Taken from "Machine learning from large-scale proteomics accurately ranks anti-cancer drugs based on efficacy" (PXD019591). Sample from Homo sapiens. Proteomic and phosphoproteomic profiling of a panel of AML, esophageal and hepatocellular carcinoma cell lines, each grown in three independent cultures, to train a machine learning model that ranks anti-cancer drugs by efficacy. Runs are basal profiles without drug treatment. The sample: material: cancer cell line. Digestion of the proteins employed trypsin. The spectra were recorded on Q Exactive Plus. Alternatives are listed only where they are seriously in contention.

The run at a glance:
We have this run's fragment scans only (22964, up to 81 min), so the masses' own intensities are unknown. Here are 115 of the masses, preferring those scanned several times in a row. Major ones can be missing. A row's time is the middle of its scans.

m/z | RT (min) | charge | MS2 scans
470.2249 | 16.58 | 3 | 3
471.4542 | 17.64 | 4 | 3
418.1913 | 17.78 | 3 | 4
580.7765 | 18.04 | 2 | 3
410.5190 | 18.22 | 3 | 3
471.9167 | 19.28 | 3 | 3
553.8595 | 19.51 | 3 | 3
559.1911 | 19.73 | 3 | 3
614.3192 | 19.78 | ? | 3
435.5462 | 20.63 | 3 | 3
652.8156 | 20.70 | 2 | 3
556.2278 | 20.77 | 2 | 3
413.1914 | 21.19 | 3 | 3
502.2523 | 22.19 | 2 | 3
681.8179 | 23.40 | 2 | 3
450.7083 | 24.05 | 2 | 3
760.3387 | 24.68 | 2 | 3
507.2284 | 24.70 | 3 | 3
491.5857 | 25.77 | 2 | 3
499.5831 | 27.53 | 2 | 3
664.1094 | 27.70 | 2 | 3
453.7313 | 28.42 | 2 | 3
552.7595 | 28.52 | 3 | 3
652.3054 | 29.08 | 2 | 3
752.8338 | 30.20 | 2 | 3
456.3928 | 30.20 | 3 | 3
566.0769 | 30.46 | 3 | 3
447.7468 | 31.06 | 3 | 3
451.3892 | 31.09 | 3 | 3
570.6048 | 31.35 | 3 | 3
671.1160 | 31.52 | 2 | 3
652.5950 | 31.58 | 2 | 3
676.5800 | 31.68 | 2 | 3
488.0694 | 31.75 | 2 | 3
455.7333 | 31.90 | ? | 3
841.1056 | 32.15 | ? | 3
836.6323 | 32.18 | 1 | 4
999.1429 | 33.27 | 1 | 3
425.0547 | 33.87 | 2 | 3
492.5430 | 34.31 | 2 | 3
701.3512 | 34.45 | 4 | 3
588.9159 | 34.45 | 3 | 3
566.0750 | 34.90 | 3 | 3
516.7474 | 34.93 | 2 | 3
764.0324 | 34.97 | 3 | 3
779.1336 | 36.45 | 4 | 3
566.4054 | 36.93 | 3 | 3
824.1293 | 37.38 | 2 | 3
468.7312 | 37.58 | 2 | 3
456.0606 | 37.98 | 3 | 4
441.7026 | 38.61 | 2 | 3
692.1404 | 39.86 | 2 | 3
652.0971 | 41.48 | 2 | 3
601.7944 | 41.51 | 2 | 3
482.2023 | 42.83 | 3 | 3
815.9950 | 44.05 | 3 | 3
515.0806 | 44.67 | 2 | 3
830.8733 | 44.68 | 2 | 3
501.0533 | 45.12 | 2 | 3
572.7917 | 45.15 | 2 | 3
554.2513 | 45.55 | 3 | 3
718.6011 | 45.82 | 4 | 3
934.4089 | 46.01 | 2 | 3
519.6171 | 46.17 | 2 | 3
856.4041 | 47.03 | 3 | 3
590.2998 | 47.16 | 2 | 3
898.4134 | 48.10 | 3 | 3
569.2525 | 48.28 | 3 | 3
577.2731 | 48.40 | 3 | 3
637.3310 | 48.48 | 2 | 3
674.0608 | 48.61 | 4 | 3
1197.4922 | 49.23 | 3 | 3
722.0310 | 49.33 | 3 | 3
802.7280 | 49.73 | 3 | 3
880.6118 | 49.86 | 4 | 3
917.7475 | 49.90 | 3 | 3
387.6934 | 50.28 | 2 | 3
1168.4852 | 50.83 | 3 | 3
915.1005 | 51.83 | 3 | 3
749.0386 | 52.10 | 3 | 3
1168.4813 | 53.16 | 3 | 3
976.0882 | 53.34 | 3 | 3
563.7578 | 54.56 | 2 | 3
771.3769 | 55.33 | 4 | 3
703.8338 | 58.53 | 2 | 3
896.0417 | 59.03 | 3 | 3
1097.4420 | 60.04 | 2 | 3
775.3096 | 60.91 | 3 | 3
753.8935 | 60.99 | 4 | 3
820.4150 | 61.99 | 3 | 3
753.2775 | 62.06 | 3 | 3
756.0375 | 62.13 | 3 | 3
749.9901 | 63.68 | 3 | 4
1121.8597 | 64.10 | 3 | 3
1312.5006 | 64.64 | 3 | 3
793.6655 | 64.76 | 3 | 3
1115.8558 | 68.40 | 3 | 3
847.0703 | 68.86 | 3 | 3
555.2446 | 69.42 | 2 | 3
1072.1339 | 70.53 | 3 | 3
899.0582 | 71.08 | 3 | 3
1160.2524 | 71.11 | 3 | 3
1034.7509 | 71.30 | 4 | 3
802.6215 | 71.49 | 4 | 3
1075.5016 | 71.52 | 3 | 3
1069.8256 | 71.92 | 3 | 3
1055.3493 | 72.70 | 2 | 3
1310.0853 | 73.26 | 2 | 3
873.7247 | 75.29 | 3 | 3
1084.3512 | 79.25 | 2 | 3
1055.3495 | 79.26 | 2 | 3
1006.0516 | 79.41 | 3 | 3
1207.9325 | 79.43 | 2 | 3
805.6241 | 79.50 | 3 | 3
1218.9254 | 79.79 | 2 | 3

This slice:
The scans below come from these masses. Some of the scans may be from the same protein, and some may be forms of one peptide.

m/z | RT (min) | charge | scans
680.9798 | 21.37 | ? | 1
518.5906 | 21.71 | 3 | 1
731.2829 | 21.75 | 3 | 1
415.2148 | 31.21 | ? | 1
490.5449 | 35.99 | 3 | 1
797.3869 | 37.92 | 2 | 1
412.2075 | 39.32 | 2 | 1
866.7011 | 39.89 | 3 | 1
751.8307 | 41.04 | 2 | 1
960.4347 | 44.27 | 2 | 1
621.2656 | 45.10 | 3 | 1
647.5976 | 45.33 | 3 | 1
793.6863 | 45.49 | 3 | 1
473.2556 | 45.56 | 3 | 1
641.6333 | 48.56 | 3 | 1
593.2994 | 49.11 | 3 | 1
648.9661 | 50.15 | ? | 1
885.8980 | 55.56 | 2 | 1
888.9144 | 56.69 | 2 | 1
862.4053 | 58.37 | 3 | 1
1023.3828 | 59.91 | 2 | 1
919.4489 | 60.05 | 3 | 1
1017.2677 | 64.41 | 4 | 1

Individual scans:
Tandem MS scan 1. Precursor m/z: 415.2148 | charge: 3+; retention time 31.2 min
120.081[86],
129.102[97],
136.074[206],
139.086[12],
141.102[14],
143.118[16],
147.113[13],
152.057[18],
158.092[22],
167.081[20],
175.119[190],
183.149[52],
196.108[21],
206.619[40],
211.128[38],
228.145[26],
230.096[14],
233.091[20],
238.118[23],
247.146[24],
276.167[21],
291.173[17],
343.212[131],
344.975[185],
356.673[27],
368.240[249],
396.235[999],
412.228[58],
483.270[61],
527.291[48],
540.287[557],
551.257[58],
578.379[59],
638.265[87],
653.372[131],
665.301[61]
Top candidate: RAPAPLGAS[Phospho]PAR
Conf.: 99%
Also possible: nothing close
Source protein: Zinc finger protein ZXDC (ZXDC, Q2QGD7)
Annotated peaks:
175.119 → y1
343.212 → y3
638.265 → y6
228.145 → b2
396.235 → b4
247.146 → b5(2+)
158.092 → y1-NH3
412.228 → y4-H3PO4
206.619 → y4-H3PO4(2+)
483.270 → y5-H3PO4
540.287 → y6-H3PO4
653.372 → y7-H3PO4
368.240 → a4

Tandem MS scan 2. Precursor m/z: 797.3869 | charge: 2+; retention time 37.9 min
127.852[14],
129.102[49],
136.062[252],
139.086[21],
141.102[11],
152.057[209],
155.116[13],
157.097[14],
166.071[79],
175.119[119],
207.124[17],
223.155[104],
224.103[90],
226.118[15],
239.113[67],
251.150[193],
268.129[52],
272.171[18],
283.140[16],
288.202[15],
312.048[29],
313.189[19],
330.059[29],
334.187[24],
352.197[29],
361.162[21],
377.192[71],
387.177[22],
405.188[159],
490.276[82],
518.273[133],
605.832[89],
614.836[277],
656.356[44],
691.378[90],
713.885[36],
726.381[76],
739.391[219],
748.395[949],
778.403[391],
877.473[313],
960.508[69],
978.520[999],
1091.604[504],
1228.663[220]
Top candidate: S[Phospho]PTHLTVSSTNTLR
Conf.: 95%
Also possible: nothing close
Source protein: Probable JmjC domain-containing histone demethylation protein 2C (JMJD1C, Q15652)
Annotated peaks:
175.119 → y1
288.202 → y2
691.378 → y6
778.403 → y7
877.473 → y8
978.520 → y9
1091.604 → y10
1228.663 → y11
614.836 → y11(2+)
713.885 → y13(2+)
960.508 → y9-H2O
605.832 → y11-H2O(2+)
656.356 → y12-H2O(2+)
268.129 → b3-H3PO4
405.188 → b4-H3PO4
518.273 → b5-H3PO4
748.395 → precursor-H3PO4(2+)
223.155 → int(HL-CO)
239.113 → int(TH)
251.150 → int(HL)
334.187 → int(THL-H2O)
352.197 → int(THL)

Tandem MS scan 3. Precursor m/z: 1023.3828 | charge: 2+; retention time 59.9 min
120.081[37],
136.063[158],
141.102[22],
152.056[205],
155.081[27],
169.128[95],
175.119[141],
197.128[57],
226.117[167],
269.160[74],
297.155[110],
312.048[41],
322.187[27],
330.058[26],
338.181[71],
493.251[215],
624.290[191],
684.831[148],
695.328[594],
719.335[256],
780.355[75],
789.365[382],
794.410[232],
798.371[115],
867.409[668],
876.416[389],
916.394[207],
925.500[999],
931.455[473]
Top candidate: VGS[Phospho]ASS[Phospho]EGS[Phospho]IHVAMGNFR
Conf.: 40%
Also possible: VGS[Phospho]AS[Phospho]S[Phospho]EGSIHVAMGNFR (prob. 25%); VGS[Phospho]AS[Phospho]SEGS[Phospho]IHVAMGNFR (prob. 20%); VGSAS[Phospho]S[Phospho]EGS[Phospho]IHVAMGNFR (prob. 15%)
Source protein: RAS protein activator like-3 (RASAL3, Q86YV0)
Annotated peaks (first sequence):
175.119 → y1
322.187 → y2
493.251 → y4
624.290 → y5
695.328 → y6
931.455 → y8
226.117 → b3-H3PO4
297.155 → b4-H3PO4
120.081 → immonium F

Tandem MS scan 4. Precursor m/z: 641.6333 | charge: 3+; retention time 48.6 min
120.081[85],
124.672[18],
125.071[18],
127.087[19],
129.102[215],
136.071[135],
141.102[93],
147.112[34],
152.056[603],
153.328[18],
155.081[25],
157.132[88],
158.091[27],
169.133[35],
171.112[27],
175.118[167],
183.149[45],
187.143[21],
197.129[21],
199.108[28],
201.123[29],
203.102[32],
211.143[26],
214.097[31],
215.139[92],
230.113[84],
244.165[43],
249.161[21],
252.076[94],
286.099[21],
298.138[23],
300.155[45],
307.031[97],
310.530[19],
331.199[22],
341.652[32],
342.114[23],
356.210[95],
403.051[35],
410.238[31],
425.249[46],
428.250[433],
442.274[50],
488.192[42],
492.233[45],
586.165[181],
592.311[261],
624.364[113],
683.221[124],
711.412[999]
Top candidate: RM[Oxidation]S[Phospho]DPPLSTMPTAPGLR
Conf.: 90%
Also possible: nothing close
Source protein: SH3 domain-binding protein 2 (SH3BP2, P78314)
Annotated peaks:
175.118 → y1
442.274 → y4
711.412 → y7
356.210 → y7(2+)
586.165 → b4
683.221 → b5
342.114 → b5(2+)
158.091 → y1-NH3
425.249 → y4-NH3
488.192 → b4-H3PO4
341.652 → b6-H3PO4(2+)
492.233 → b9-H3PO4(2+)

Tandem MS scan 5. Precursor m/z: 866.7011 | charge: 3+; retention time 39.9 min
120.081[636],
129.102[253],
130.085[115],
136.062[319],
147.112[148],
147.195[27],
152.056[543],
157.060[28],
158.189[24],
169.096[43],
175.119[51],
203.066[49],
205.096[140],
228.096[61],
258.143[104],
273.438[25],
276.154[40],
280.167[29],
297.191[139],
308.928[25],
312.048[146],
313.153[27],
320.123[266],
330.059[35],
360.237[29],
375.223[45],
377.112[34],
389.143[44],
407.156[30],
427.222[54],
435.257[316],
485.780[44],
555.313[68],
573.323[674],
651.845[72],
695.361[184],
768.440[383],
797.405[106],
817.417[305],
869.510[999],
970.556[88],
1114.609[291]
Top candidate: FGDSSDS[Phospho]DNGFSSTGSTPAKPTVEK
Conf.: 55%
Also possible: FGDSS[Phospho]DSDNGFSSTGSTPAKPTVEK (prob. 35%); FGDS[Phospho]SDSDNGFSSTGSTPAKPTVEK (prob. 5%)
Source protein: m7GpppN-mRNA hydrolase (DCP2, Q8IU60)
Annotated peaks (first sequence):
147.112 → y1
276.154 → y2
375.223 → y3
573.323 → y5
869.510 → y8
435.257 → y8(2+)
970.556 → y9
485.780 → y9(2+)
1114.609 → y11
651.845 → y13(2+)
695.361 → y14(2+)
797.405 → y16(2+)
205.096 → b2
320.123 → b3
407.156 → b4
129.102 → y1-H2O
130.085 → y1-NH3
258.143 → y2-H2O
555.313 → y5-H2O
389.143 → b4-H2O
169.096 → int(PA)
203.066 → int(DS)
297.191 → int(PAK)
120.081 → immonium F

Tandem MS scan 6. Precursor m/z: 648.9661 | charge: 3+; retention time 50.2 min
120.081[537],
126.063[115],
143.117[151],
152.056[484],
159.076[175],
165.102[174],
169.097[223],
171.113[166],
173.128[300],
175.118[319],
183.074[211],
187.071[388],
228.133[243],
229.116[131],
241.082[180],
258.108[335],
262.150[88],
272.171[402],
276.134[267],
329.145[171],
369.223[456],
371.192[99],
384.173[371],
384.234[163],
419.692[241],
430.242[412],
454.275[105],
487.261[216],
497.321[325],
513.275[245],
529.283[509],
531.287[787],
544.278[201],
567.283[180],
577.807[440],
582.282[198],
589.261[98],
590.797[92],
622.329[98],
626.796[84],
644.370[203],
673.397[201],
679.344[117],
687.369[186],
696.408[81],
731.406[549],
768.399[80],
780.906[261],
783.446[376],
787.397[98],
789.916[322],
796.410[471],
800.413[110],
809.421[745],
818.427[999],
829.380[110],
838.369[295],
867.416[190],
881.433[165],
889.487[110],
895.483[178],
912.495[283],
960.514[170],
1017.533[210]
Top candidate: LGGLRPES[Phospho]PESLTS[Phospho]VSR
Conf.: 85%
Also possible: LGGLRPES[Phospho]PESLTSVS[Phospho]R (prob. 10%)
Source protein: Coiled-coil domain-containing protein 86 (CCDC86, Q9H6F5)
Annotated peaks (first sequence):
175.118 → y1
262.150 → y2
829.380 → y7
171.113 → b2
228.133 → b3
497.321 → b5
430.242 → y4-H3PO4
531.287 → y5-H3PO4
644.370 → y6-H3PO4
731.406 → y7-H3PO4
867.416 → y16-H3PO4(2+)
889.487 → b9-H3PO4
143.117 → a2
384.234 → int(GGLR)

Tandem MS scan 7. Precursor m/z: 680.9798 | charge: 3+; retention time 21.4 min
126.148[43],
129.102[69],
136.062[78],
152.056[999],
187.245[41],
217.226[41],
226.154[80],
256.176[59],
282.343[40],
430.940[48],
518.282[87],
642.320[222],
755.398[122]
Top candidate: VRPSSDLNNSTGQS[Phospho]PHHK
Conf.: 40%
Also possible: VRPSSDLNNS[Phospho]TGQSPHHK (prob. 10%); VRPSSDLNNST[Phospho]GQSPHHK (prob. 5%)
Source protein: MAP/microtubule affinity-regulating kinase 3 (MARK3, P27448), if the peptide is right
Annotated peaks (first sequence):
518.282 → y4
256.176 → b2
642.320 → b6
755.398 → b7
129.102 → y1-H2O

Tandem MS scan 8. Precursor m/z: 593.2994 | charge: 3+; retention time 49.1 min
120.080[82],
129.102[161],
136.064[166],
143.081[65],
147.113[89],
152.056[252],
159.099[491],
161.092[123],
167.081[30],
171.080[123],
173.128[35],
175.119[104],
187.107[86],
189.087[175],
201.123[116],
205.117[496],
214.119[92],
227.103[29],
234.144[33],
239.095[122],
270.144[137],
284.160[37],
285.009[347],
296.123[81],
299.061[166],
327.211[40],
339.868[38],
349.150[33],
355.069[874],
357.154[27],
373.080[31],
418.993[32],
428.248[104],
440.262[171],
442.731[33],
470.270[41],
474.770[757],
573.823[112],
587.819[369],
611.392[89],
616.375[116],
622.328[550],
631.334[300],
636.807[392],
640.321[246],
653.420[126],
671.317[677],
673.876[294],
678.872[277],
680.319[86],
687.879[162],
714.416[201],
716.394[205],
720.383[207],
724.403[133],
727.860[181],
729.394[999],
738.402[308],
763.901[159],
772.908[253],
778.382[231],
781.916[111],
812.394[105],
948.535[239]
Top candidate: RLGGLRPES[Phospho]PESLTSV
Conf.: 99%
Also possible: nothing close
Source protein: Coiled-coil domain-containing protein 86 (CCDC86, Q9H6F5)
Annotated peaks:
205.117 → y2
327.211 → b3
653.420 → b6
440.262 → b8(2+)
636.807 → b11(2+)
680.319 → b12(2+)
187.107 → y2-H2O
948.535 → b9-H3PO4
474.770 → b9-H3PO4(2+)
587.819 → b11-H3PO4(2+)
631.334 → b12-H3PO4(2+)
671.317 → b12-H2O(2+)
687.879 → b13-H3PO4(2+)
727.860 → b13-H2O(2+)
738.402 → b14-H3PO4(2+)
778.382 → b14-H2O(2+)
781.916 → b15-H3PO4(2+)

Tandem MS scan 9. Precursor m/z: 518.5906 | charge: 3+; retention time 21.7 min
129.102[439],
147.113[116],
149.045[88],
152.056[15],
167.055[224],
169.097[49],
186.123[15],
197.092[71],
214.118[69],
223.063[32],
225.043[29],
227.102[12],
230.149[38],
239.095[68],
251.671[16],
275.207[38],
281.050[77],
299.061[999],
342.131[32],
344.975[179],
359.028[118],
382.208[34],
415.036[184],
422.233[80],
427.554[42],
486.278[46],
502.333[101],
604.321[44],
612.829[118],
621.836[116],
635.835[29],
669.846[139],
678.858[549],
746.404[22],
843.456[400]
Top candidate: VNS[Phospho]TTKPEDGGLKK
Conf.: 75%
Also possible: VNST[Phospho]TKPEDGGLKK (prob. 20%); VNSTT[Phospho]KPEDGGLKK (prob. 5%)
Source protein: DDB1- and CUL4-associated factor 1 (DCAF1, Q9Y4B6)
Annotated peaks (first sequence):
147.113 → y1
275.207 → y2
502.333 → y5
251.671 → y5(2+)
746.404 → y7
843.456 → y8
422.233 → y8(2+)
486.278 → y9(2+)
214.118 → b2
129.102 → y1-H2O
621.836 → y12-H3PO4(2+)
678.858 → y13-H3PO4(2+)
197.092 → b2-NH3
186.123 → a2
342.131 → int(PED)

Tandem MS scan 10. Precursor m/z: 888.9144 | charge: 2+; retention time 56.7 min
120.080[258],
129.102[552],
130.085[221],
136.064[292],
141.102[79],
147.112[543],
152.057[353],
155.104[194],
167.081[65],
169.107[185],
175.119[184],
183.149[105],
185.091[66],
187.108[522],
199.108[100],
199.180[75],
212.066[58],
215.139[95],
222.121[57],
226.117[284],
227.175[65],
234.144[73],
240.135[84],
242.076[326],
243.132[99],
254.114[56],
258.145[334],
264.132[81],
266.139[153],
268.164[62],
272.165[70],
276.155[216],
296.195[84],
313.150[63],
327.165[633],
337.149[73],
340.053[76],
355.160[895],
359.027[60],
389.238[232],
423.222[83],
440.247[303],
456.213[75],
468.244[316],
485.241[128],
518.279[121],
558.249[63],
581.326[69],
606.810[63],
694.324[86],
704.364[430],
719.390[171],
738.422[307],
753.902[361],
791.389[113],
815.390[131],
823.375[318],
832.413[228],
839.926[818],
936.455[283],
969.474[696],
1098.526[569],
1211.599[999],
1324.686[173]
Top candidate: GDS[Phospho]LILEHQWELEK
Conf.: 99%
Also possible: nothing close
Source protein: Kinesin-like protein KIF1B (KIF1B, O60333)
Annotated peaks:
147.112 → y1
276.155 → y2
389.238 → y3
518.279 → y4
704.364 → y5
832.413 → y6
969.474 → y7
485.241 → y7(2+)
1098.526 → y8
1211.599 → y9
1324.686 → y10
719.390 → y11(2+)
340.053 → b3
129.102 → y1-H2O
130.085 → y1-NH3
258.145 → y2-H2O
815.390 → y6-NH3
753.902 → y12-H3PO4(2+)
242.076 → b3-H3PO4
355.160 → b4-H3PO4
468.244 → b5-H3PO4
581.326 → b6-H3PO4
839.926 → precursor-H3PO4(2+)
199.180 → int(LI-CO)
215.139 → int(LE-CO)
227.175 → int(LI)
243.132 → int(LE)

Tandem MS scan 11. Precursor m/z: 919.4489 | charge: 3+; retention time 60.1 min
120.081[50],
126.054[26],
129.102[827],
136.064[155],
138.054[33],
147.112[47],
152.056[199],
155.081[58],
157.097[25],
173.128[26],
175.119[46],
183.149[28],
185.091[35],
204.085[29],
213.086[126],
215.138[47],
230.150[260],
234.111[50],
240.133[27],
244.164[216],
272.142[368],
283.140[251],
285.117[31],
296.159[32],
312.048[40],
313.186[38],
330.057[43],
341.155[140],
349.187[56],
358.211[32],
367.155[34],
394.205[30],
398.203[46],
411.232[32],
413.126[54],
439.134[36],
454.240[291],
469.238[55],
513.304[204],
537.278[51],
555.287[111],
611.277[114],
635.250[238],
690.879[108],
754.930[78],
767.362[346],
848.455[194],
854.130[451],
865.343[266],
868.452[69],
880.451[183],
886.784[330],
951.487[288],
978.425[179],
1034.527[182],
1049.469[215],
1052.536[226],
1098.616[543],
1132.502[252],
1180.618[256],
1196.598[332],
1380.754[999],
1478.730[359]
Top candidate: RDS[Phospho]ITPDIATKPGQPLFLDSIS[Phospho]PK
Conf.: 85%
Also possible: RDS[Phospho]ITPDIATKPGQPLFLDS[Phospho]ISPK (prob. 15%)
Source protein: Zinc finger protein 800 (ZNF800, Q2TB10)
Annotated peaks (first sequence):
147.112 → y1
244.164 → y2
611.277 → y5
1196.598 → y10
1478.730 → y13
1052.536 → y19(2+)
439.134 → b3
865.343 → b7
978.425 → b8
1049.469 → b9
129.102 → y1-H2O
313.186 → y3-H3PO4
157.097 → y3-H3PO4(2+)
513.304 → y5-H3PO4
1098.616 → y10-H3PO4
1380.754 → y13-H3PO4
690.879 → y13-H3PO4(2+)
754.930 → y14-H3PO4(2+)
341.155 → b3-H3PO4
454.240 → b4-H3PO4
555.287 → b5-H3PO4
635.250 → b5-H2O
767.362 → b7-H3PO4
880.451 → b8-H3PO4
951.487 → b9-H3PO4
1132.502 → b10-H2O
1180.618 → b11-H3PO4
886.784 → precursor-H3PO4(3+)
155.081 → int(PG)
185.091 → int(PD-CO)
213.086 → int(PD)
215.138 → int(IT)
230.150 → int(TK)
283.140 → int(PGQ)
358.211 → int(PLF)
411.232 → int(KPGQ)
120.081 → immonium F

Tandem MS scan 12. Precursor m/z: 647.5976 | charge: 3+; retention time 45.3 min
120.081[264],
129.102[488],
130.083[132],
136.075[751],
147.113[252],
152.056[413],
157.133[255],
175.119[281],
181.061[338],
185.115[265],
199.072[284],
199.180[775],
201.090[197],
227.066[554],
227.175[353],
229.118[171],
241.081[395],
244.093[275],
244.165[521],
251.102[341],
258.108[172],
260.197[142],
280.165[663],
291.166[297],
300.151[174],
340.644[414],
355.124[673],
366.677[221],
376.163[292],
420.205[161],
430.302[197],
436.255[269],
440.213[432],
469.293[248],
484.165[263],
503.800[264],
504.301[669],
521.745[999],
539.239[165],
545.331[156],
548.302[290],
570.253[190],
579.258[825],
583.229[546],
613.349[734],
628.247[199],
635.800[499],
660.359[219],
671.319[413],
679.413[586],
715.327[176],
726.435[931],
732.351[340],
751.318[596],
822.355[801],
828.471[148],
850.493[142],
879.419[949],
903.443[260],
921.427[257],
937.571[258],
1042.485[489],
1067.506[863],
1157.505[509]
Top candidate: unknown

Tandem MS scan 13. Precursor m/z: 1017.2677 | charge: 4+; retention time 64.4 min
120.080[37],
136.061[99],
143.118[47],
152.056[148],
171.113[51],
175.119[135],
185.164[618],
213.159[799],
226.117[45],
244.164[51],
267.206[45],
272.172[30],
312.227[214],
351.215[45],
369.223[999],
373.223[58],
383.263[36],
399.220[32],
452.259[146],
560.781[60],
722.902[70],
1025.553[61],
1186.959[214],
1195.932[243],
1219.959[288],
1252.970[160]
Top candidate: IVVAGNNEDVSFSRPADLDLIQST[Phospho]PFKPLALKT[Phospho]PPR
Conf.: 20%
Also possible: IVVAGNNEDVS[Phospho]FSRPADLDLIQSTPFKPLALKT[Phospho]PPR (prob. 15%); IVVAGNNEDVSFS[Phospho]RPADLDLIQSTPFKPLALKT[Phospho]PPR (prob. 15%); IVVAGNNEDVSFSRPADLDLIQS[Phospho]TPFKPLALKT[Phospho]PPR (prob. 10%)
Source protein: Mitochondrial fission factor (MFF, Q9GZY8), if the peptide is right
Annotated peaks (first sequence):
175.119 → y1
272.172 → y2
369.223 → y3
722.902 → y12(2+)
213.159 → b2
312.227 → b3
383.263 → b4
351.215 → y3-H2O
452.259 → y4-H3PO4
185.164 → a2
143.118 → int(VA-CO)
171.113 → int(VA)
373.223 → int(PFK)
120.080 → immonium F

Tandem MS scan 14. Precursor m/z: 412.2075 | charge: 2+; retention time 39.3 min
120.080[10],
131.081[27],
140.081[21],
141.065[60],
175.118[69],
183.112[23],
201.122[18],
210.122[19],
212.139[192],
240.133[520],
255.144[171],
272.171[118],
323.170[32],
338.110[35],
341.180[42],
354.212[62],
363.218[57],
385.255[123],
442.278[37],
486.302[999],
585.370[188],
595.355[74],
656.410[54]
Top candidate: S[Phospho]AVTLPR
Conf.: 99%
Also possible: nothing close
Source protein: MAP7 domain-containing protein 1 (MAP7D1, Q3KQU3)
Annotated peaks:
175.118 → y1
272.171 → y2
385.255 → y3
486.302 → y4
585.370 → y5
656.410 → y6
338.110 → b3
255.144 → y2-NH3
141.065 → b2-H3PO4
240.133 → b3-H3PO4
341.180 → b4-H3PO4
363.218 → precursor-H3PO4(2+)
183.112 → int(VT-H2O)
201.122 → int(VT)

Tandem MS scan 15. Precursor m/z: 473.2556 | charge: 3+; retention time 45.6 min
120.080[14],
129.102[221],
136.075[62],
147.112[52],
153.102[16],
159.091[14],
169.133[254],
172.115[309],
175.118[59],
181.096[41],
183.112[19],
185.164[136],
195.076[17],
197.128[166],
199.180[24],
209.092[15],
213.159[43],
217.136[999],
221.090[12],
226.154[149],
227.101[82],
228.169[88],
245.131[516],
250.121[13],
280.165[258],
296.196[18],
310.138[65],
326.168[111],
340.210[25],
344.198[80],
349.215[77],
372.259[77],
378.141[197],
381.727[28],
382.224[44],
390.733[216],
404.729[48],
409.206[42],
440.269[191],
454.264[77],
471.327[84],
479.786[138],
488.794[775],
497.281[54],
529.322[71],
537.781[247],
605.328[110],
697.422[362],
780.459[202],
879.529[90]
Top candidate: MLVPVT[Phospho]PEVKPK
Conf.: 99%
Also possible: nothing close
Source protein: High mobility group nucleosome-binding domain-containing protein 5 (HMGN5, P82970)
Annotated peaks:
147.112 → y1
372.259 → y3
471.327 → y4
697.422 → y6
349.215 → y6(2+)
537.781 → y9(2+)
245.131 → b2
344.198 → b3
129.102 → y1-H2O
226.154 → y2-H2O
340.210 → y6-H2O(2+)
780.459 → y7-H3PO4
390.733 → y7-H3PO4(2+)
879.529 → y8-H3PO4
440.269 → y8-H3PO4(2+)
488.794 → y9-H3PO4(2+)
217.136 → a2
169.133 → int(VP-CO)
185.164 → int(LV-CO)
197.128 → int(VP)
209.092 → int(PE-H2O)
213.159 → int(LV)
227.101 → int(PE)
228.169 → int(VK)
296.196 → int(VPV)
326.168 → int(PEV)
378.141 → int(PVT[Phospho])
454.264 → int(PEVK)

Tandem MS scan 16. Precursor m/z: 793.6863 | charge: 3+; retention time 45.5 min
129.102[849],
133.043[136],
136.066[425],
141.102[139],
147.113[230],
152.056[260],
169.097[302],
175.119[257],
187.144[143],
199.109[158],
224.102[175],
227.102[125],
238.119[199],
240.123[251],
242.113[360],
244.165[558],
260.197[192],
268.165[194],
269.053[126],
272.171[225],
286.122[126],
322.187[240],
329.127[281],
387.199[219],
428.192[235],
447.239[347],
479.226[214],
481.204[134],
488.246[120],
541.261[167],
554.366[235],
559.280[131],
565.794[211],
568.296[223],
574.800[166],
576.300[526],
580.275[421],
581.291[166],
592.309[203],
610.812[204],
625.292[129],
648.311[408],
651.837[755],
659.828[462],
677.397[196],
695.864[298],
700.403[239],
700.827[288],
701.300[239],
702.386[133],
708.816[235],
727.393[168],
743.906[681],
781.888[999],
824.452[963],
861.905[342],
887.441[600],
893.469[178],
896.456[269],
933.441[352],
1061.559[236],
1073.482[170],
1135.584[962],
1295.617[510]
Top candidate: S[Phospho]TSSTLC[Carbamidomethyl]PAVC[Carbamidomethyl]PAAGHTLTPDR
Conf.: 40%
Also possible: ST[Phospho]SSTLC[Carbamidomethyl]PAVC[Carbamidomethyl]PAAGHTLTPDR (prob. 20%); STSS[Phospho]TLC[Carbamidomethyl]PAVC[Carbamidomethyl]PAAGHTLTPDR (prob. 10%); STS[Phospho]STLC[Carbamidomethyl]PAVC[Carbamidomethyl]PAAGHTLTPDR (prob. 10%)
Source protein: Guanine nucleotide exchange factor for Rab-3A (RAB3IL1, Q8TBN0)
Annotated peaks (first sequence):
175.119 → y1
387.199 → y3
488.246 → y4
896.456 → y8
1135.584 → y11
568.296 → y11(2+)
1295.617 → y12
648.311 → y12(2+)
781.888 → y15(2+)
861.905 → y16(2+)
269.053 → b2
268.165 → int(PAV)
329.127 → int(C[Carbamidomethyl]PA)
133.043 → immonium C(cam)

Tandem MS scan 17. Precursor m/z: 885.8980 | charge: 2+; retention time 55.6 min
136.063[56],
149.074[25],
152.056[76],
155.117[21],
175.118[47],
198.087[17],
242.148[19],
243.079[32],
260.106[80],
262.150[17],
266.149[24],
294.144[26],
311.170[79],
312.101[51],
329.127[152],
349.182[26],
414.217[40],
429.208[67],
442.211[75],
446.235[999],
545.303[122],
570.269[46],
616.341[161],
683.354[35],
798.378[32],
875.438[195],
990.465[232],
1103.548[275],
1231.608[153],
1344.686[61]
Top candidate: MQS[Phospho]LQLDC[Carbamidomethyl]VAVPSSR
Conf.: 99%
Also possible: nothing close
Source protein: Receptor-interacting serine/threonine-protein kinase 1 (RIPK1, Q13546)
Annotated peaks:
175.118 → y1
262.150 → y2
349.182 → y3
446.235 → y4
545.303 → y5
616.341 → y6
875.438 → y8
990.465 → y9
1103.548 → y10
1231.608 → y11
1344.686 → y12
260.106 → b2
429.208 → y4-NH3
243.079 → b2-NH3
329.127 → b3-H3PO4
442.211 → b4-H3PO4
570.269 → b5-H3PO4
683.354 → b6-H3PO4
798.378 → b7-H3PO4
242.148 → int(LQ)

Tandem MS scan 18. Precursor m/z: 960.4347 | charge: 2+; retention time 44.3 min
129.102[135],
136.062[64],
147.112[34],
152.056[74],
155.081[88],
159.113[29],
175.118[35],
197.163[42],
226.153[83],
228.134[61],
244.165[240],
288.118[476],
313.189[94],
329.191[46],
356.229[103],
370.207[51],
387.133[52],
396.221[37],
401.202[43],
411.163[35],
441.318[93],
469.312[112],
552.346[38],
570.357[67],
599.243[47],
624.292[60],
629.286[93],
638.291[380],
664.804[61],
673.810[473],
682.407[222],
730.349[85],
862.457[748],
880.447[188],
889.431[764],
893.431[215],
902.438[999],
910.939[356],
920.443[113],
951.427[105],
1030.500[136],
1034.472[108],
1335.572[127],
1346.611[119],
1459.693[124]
Top candidate: KGGLLTSEEDSGFSTS[Phospho]PK
Conf.: 85%
Also possible: nothing close
Source protein: Zinc finger protein 148 (ZNF148, Q9UQR1)
Annotated peaks:
147.112 → y1
244.165 → y2
411.163 → y3
599.243 → y5
356.229 → b4
469.312 → b5
570.357 → b6
1030.500 → b10
129.102 → y1-H2O
226.153 → y2-H2O
313.189 → y3-H3PO4
552.346 → b6-H2O
441.318 → a5
951.427 → precursor-H2O(2+)

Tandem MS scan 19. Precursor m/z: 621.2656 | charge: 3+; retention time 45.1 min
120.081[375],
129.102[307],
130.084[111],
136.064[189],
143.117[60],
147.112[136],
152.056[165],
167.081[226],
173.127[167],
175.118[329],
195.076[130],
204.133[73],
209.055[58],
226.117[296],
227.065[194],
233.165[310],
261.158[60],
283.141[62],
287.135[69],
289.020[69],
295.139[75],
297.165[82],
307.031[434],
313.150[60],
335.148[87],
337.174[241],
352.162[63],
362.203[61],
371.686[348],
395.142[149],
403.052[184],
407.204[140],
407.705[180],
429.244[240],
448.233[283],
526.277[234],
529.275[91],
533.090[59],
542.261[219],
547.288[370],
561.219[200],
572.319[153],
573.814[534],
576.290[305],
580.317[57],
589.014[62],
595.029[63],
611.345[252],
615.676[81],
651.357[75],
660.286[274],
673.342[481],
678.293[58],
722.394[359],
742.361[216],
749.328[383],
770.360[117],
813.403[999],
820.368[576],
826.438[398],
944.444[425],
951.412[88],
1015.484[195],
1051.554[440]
Top candidate: ARS[Phospho]PSVAAMAS[Phospho]PQLC[Carbamidomethyl]R
Conf.: 98%
Also possible: nothing close
Source protein: Isoform 2 of 3-mercaptopyruvate sulfurtransferase (MPST, P25325-2)
Annotated peaks:
175.118 → y1
335.148 → y2
448.233 → y3
576.290 → y4
673.342 → y5
337.174 → y5(2+)
395.142 → b3
678.293 → b6
749.328 → b7
820.368 → b8
951.412 → b9
742.361 → y6-H3PO4
371.686 → y6-H3PO4(2+)
813.403 → y7-H3PO4
407.204 → y7-H3PO4(2+)
944.444 → y8-H3PO4
1015.484 → y9-H3PO4
297.165 → b3-H3PO4
561.219 → b5-H2O
580.317 → b6-H3PO4
660.286 → b6-H2O
651.357 → b7-H3PO4
722.394 → b8-H3PO4
226.117 → int(PQ)

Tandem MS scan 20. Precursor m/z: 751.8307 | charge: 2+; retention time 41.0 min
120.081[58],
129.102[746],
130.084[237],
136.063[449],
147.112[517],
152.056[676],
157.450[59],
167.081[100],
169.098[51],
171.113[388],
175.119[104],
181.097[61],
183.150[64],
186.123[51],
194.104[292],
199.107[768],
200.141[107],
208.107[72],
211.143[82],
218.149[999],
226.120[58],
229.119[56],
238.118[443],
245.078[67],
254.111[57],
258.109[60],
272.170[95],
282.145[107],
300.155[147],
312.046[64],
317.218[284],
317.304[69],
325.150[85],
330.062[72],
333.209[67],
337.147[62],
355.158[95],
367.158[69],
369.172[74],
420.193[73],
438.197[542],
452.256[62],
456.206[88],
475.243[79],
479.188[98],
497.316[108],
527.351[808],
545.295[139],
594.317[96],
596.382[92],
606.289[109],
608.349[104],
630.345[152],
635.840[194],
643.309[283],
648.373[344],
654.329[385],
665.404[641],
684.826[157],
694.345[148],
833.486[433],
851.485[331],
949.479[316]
Top candidate: TPTSS[Phospho]PASS[Phospho]PLVAK
Conf.: 55%
Also possible: TPTS[Phospho]SPASS[Phospho]PLVAK (prob. 35%)
Source protein: Ribosomal RNA processing protein 1 homolog B (RRP1B, Q14684)
Annotated peaks (first sequence):
147.112 → y1
218.149 → y2
317.218 → y3
527.351 → y5
694.345 → y6
949.479 → y9
475.243 → y9(2+)
199.107 → b2
300.155 → b3
129.102 → y1-H2O
130.084 → y1-NH3
596.382 → y6-H3PO4
851.485 → y9-H3PO4
181.097 → b2-H2O
282.145 → b3-H2O
369.172 → b4-H2O
456.206 → b5-H3PO4
171.113 → a2

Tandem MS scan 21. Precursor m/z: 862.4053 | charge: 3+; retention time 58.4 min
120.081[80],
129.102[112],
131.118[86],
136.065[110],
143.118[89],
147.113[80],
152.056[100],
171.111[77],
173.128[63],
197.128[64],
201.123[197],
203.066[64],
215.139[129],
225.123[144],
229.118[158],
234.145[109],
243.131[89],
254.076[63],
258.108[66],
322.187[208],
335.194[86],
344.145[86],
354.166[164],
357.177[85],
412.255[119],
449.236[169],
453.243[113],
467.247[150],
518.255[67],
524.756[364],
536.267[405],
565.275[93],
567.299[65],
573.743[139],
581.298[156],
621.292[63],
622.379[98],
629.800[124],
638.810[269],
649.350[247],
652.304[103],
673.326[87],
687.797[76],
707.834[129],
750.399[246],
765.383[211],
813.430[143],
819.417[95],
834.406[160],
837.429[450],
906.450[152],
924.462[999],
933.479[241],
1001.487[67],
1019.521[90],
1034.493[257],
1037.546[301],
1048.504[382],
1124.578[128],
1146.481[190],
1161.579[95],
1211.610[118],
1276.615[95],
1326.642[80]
Top candidate: GLQEHSIS[Phospho]VDLDSSLSSTLSNTSK
Conf.: 98%
Also possible: nothing close
Source protein: TBC1 domain family member 1 (TBC1D1, Q86TI0)
Annotated peaks:
147.113 → y1
234.145 → y2
335.194 → y3
449.236 → y4
225.123 → y4(2+)
536.267 → y5
649.350 → y6
750.399 → y7
837.429 → y8
924.462 → y9
1037.546 → y10
1124.578 → y11
1211.610 → y12
1326.642 → y13
171.111 → b2
565.275 → b5
652.304 → b6
765.383 → b7
1146.481 → b10
573.743 → b10(2+)
687.797 → b12(2+)
129.102 → y1-H2O
518.255 → y5-H2O
819.417 → y8-H2O
906.450 → y9-H2O
834.406 → b8-H3PO4
933.479 → b9-H3PO4
467.247 → b9-H3PO4(2+)
1048.504 → b10-H3PO4
524.756 → b10-H3PO4(2+)
1161.579 → b11-H3PO4
581.298 → b11-H3PO4(2+)
1276.615 → b12-H3PO4
638.810 → b12-H3PO4(2+)
143.118 → a2
173.128 → int(SI-CO)
197.128 → int(TL-H2O)
201.123 → int(SI)
203.066 → int(DS)
215.139 → int(TL)
229.118 → int(DL)
258.108 → int(QE)
344.145 → int(DLD)

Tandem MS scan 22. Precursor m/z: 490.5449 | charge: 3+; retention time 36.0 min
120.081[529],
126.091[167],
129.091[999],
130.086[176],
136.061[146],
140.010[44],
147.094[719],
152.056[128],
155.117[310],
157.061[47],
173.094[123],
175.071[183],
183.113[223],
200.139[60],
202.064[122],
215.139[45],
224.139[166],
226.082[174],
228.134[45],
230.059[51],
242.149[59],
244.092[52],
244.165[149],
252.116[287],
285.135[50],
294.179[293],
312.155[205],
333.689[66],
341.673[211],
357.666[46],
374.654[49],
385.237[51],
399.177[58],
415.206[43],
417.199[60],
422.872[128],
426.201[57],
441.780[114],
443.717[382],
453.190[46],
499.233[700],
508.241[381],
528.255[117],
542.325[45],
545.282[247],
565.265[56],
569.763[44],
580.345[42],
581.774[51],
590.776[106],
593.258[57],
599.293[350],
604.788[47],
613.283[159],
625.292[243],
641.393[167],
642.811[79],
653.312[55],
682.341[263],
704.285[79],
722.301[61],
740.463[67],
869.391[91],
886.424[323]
Top candidate: SSS[Phospho]LEGFHNHFK
Conf.: 95%
Also possible: nothing close
Source protein: Isoform 2 of GRB2-associated-binding protein 1 (GAB1, Q13480-2) (or a close relative)
Annotated peaks:
294.179 → y2
545.282 → y4
682.341 → y5
341.673 → y5(2+)
415.206 → y6(2+)
886.424 → y7
443.717 → y7(2+)
508.241 → y8(2+)
175.071 → b2
130.086 → y1-NH3
528.255 → y4-NH3
869.391 → y7-NH3
499.233 → y8-H2O(2+)
599.293 → y10-H3PO4(2+)
642.811 → y11-H3PO4(2+)
157.061 → b2-H2O
244.092 → b3-H3PO4
285.135 → int(FH)
399.177 → int(FHN)
120.081 → immonium F

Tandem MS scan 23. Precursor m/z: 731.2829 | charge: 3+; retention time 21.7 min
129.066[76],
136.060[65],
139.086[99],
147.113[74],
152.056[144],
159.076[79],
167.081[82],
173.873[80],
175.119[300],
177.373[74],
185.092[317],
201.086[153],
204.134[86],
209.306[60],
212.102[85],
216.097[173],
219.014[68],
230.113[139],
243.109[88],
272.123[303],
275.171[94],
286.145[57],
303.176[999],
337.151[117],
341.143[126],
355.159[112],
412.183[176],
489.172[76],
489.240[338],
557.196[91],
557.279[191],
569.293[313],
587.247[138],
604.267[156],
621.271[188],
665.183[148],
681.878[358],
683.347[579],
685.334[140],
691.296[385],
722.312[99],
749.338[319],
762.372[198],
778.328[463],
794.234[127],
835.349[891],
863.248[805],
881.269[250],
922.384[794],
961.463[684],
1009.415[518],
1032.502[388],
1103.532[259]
Top candidate: QRS[Phospho]DDESPSTSSGSSDADQR
Conf.: 50%
Also possible: QRSDDES[Phospho]PSTSSGSSDADQR (prob. 35%)
Source protein: Ubiquitin-conjugating enzyme E2 E3 (UBE2E3, Q969T4)
Annotated peaks (first sequence):
175.119 → y1
303.176 → y2
489.240 → y4
604.267 → y5
691.296 → y6
778.328 → y7
835.349 → y8
922.384 → y9
1009.415 → y10
337.151 → y6-H2O(2+)
794.234 → b6-NH3
881.269 → b7-NH3
489.172 → b8-H2O(2+)
167.081 → int(SP-H2O)
185.092 → int(SP)
272.123 → int(SPS)

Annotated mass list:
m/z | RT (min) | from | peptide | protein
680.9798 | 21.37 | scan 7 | VRPSSDLNNSTGQS[Phospho]PHHK (only a guess) | MARK3, if the peptide is right
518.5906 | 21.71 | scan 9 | VNS[Phospho]TTKPEDGGLKK (site uncertain) | DCAF1
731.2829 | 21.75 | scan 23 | QRS[Phospho]DDESPSTSSGSSDADQR (site uncertain) | UBE2E3
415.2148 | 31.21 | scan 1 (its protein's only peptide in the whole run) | RAPAPLGAS[Phospho]PAR | ZXDC (rests on one peptide)
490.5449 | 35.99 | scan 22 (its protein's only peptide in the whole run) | SSS[Phospho]LEGFHNHFK | GAB1 (or a close relative) (rests on one peptide)
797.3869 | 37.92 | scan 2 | S[Phospho]PTHLTVSSTNTLR | JMJD1C
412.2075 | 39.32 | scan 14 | S[Phospho]AVTLPR | MAP7D1
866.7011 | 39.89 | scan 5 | FGDSSDS[Phospho]DNGFSSTGSTPAKPTVEK (site uncertain) | DCP2
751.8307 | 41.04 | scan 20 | TPTSS[Phospho]PASS[Phospho]PLVAK (site uncertain) | RRP1B
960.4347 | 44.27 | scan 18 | KGGLLTSEEDSGFSTS[Phospho]PK | ZNF148
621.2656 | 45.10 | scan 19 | ARS[Phospho]PSVAAMAS[Phospho]PQLC[Carbamidomethyl]R | MPST
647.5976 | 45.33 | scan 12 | unknown | -
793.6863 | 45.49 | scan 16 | S[Phospho]TSSTLC[Carbamidomethyl]PAVC[Carbamidomethyl]PAAGHTLTPDR (site uncertain) | RAB3IL1
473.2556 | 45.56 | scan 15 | MLVPVT[Phospho]PEVKPK | HMGN5
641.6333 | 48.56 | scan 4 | RM[Oxidation]S[Phospho]DPPLSTMPTAPGLR | SH3BP2
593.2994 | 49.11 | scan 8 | RLGGLRPES[Phospho]PESLTSV | CCDC86
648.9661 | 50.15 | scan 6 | LGGLRPES[Phospho]PESLTS[Phospho]VSR (site uncertain) | CCDC86
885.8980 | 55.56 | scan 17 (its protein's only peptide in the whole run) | MQS[Phospho]LQLDC[Carbamidomethyl]VAVPSSR | RIPK1 (rests on one peptide)
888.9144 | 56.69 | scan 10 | GDS[Phospho]LILEHQWELEK | KIF1B
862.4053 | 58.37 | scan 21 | GLQEHSIS[Phospho]VDLDSSLSSTLSNTSK | TBC1D1
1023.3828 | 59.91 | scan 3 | VGS[Phospho]ASS[Phospho]EGS[Phospho]IHVAMGNFR (site uncertain) | RASAL3
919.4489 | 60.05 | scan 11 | RDS[Phospho]ITPDIATKPGQPLFLDSIS[Phospho]PK (site uncertain) | ZNF800
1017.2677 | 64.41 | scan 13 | IVVAGNNEDVSFSRPADLDLIQST[Phospho]PFKPLALKT[Phospho]PPR (only a guess) | MFF, if the peptide is right

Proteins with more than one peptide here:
- Scans 6 and 8: 2 peptides of Coiled-coil domain-containing protein 86 (CCDC86, Q9H6F5). These scans cover residues 10-27 of its 360 residues.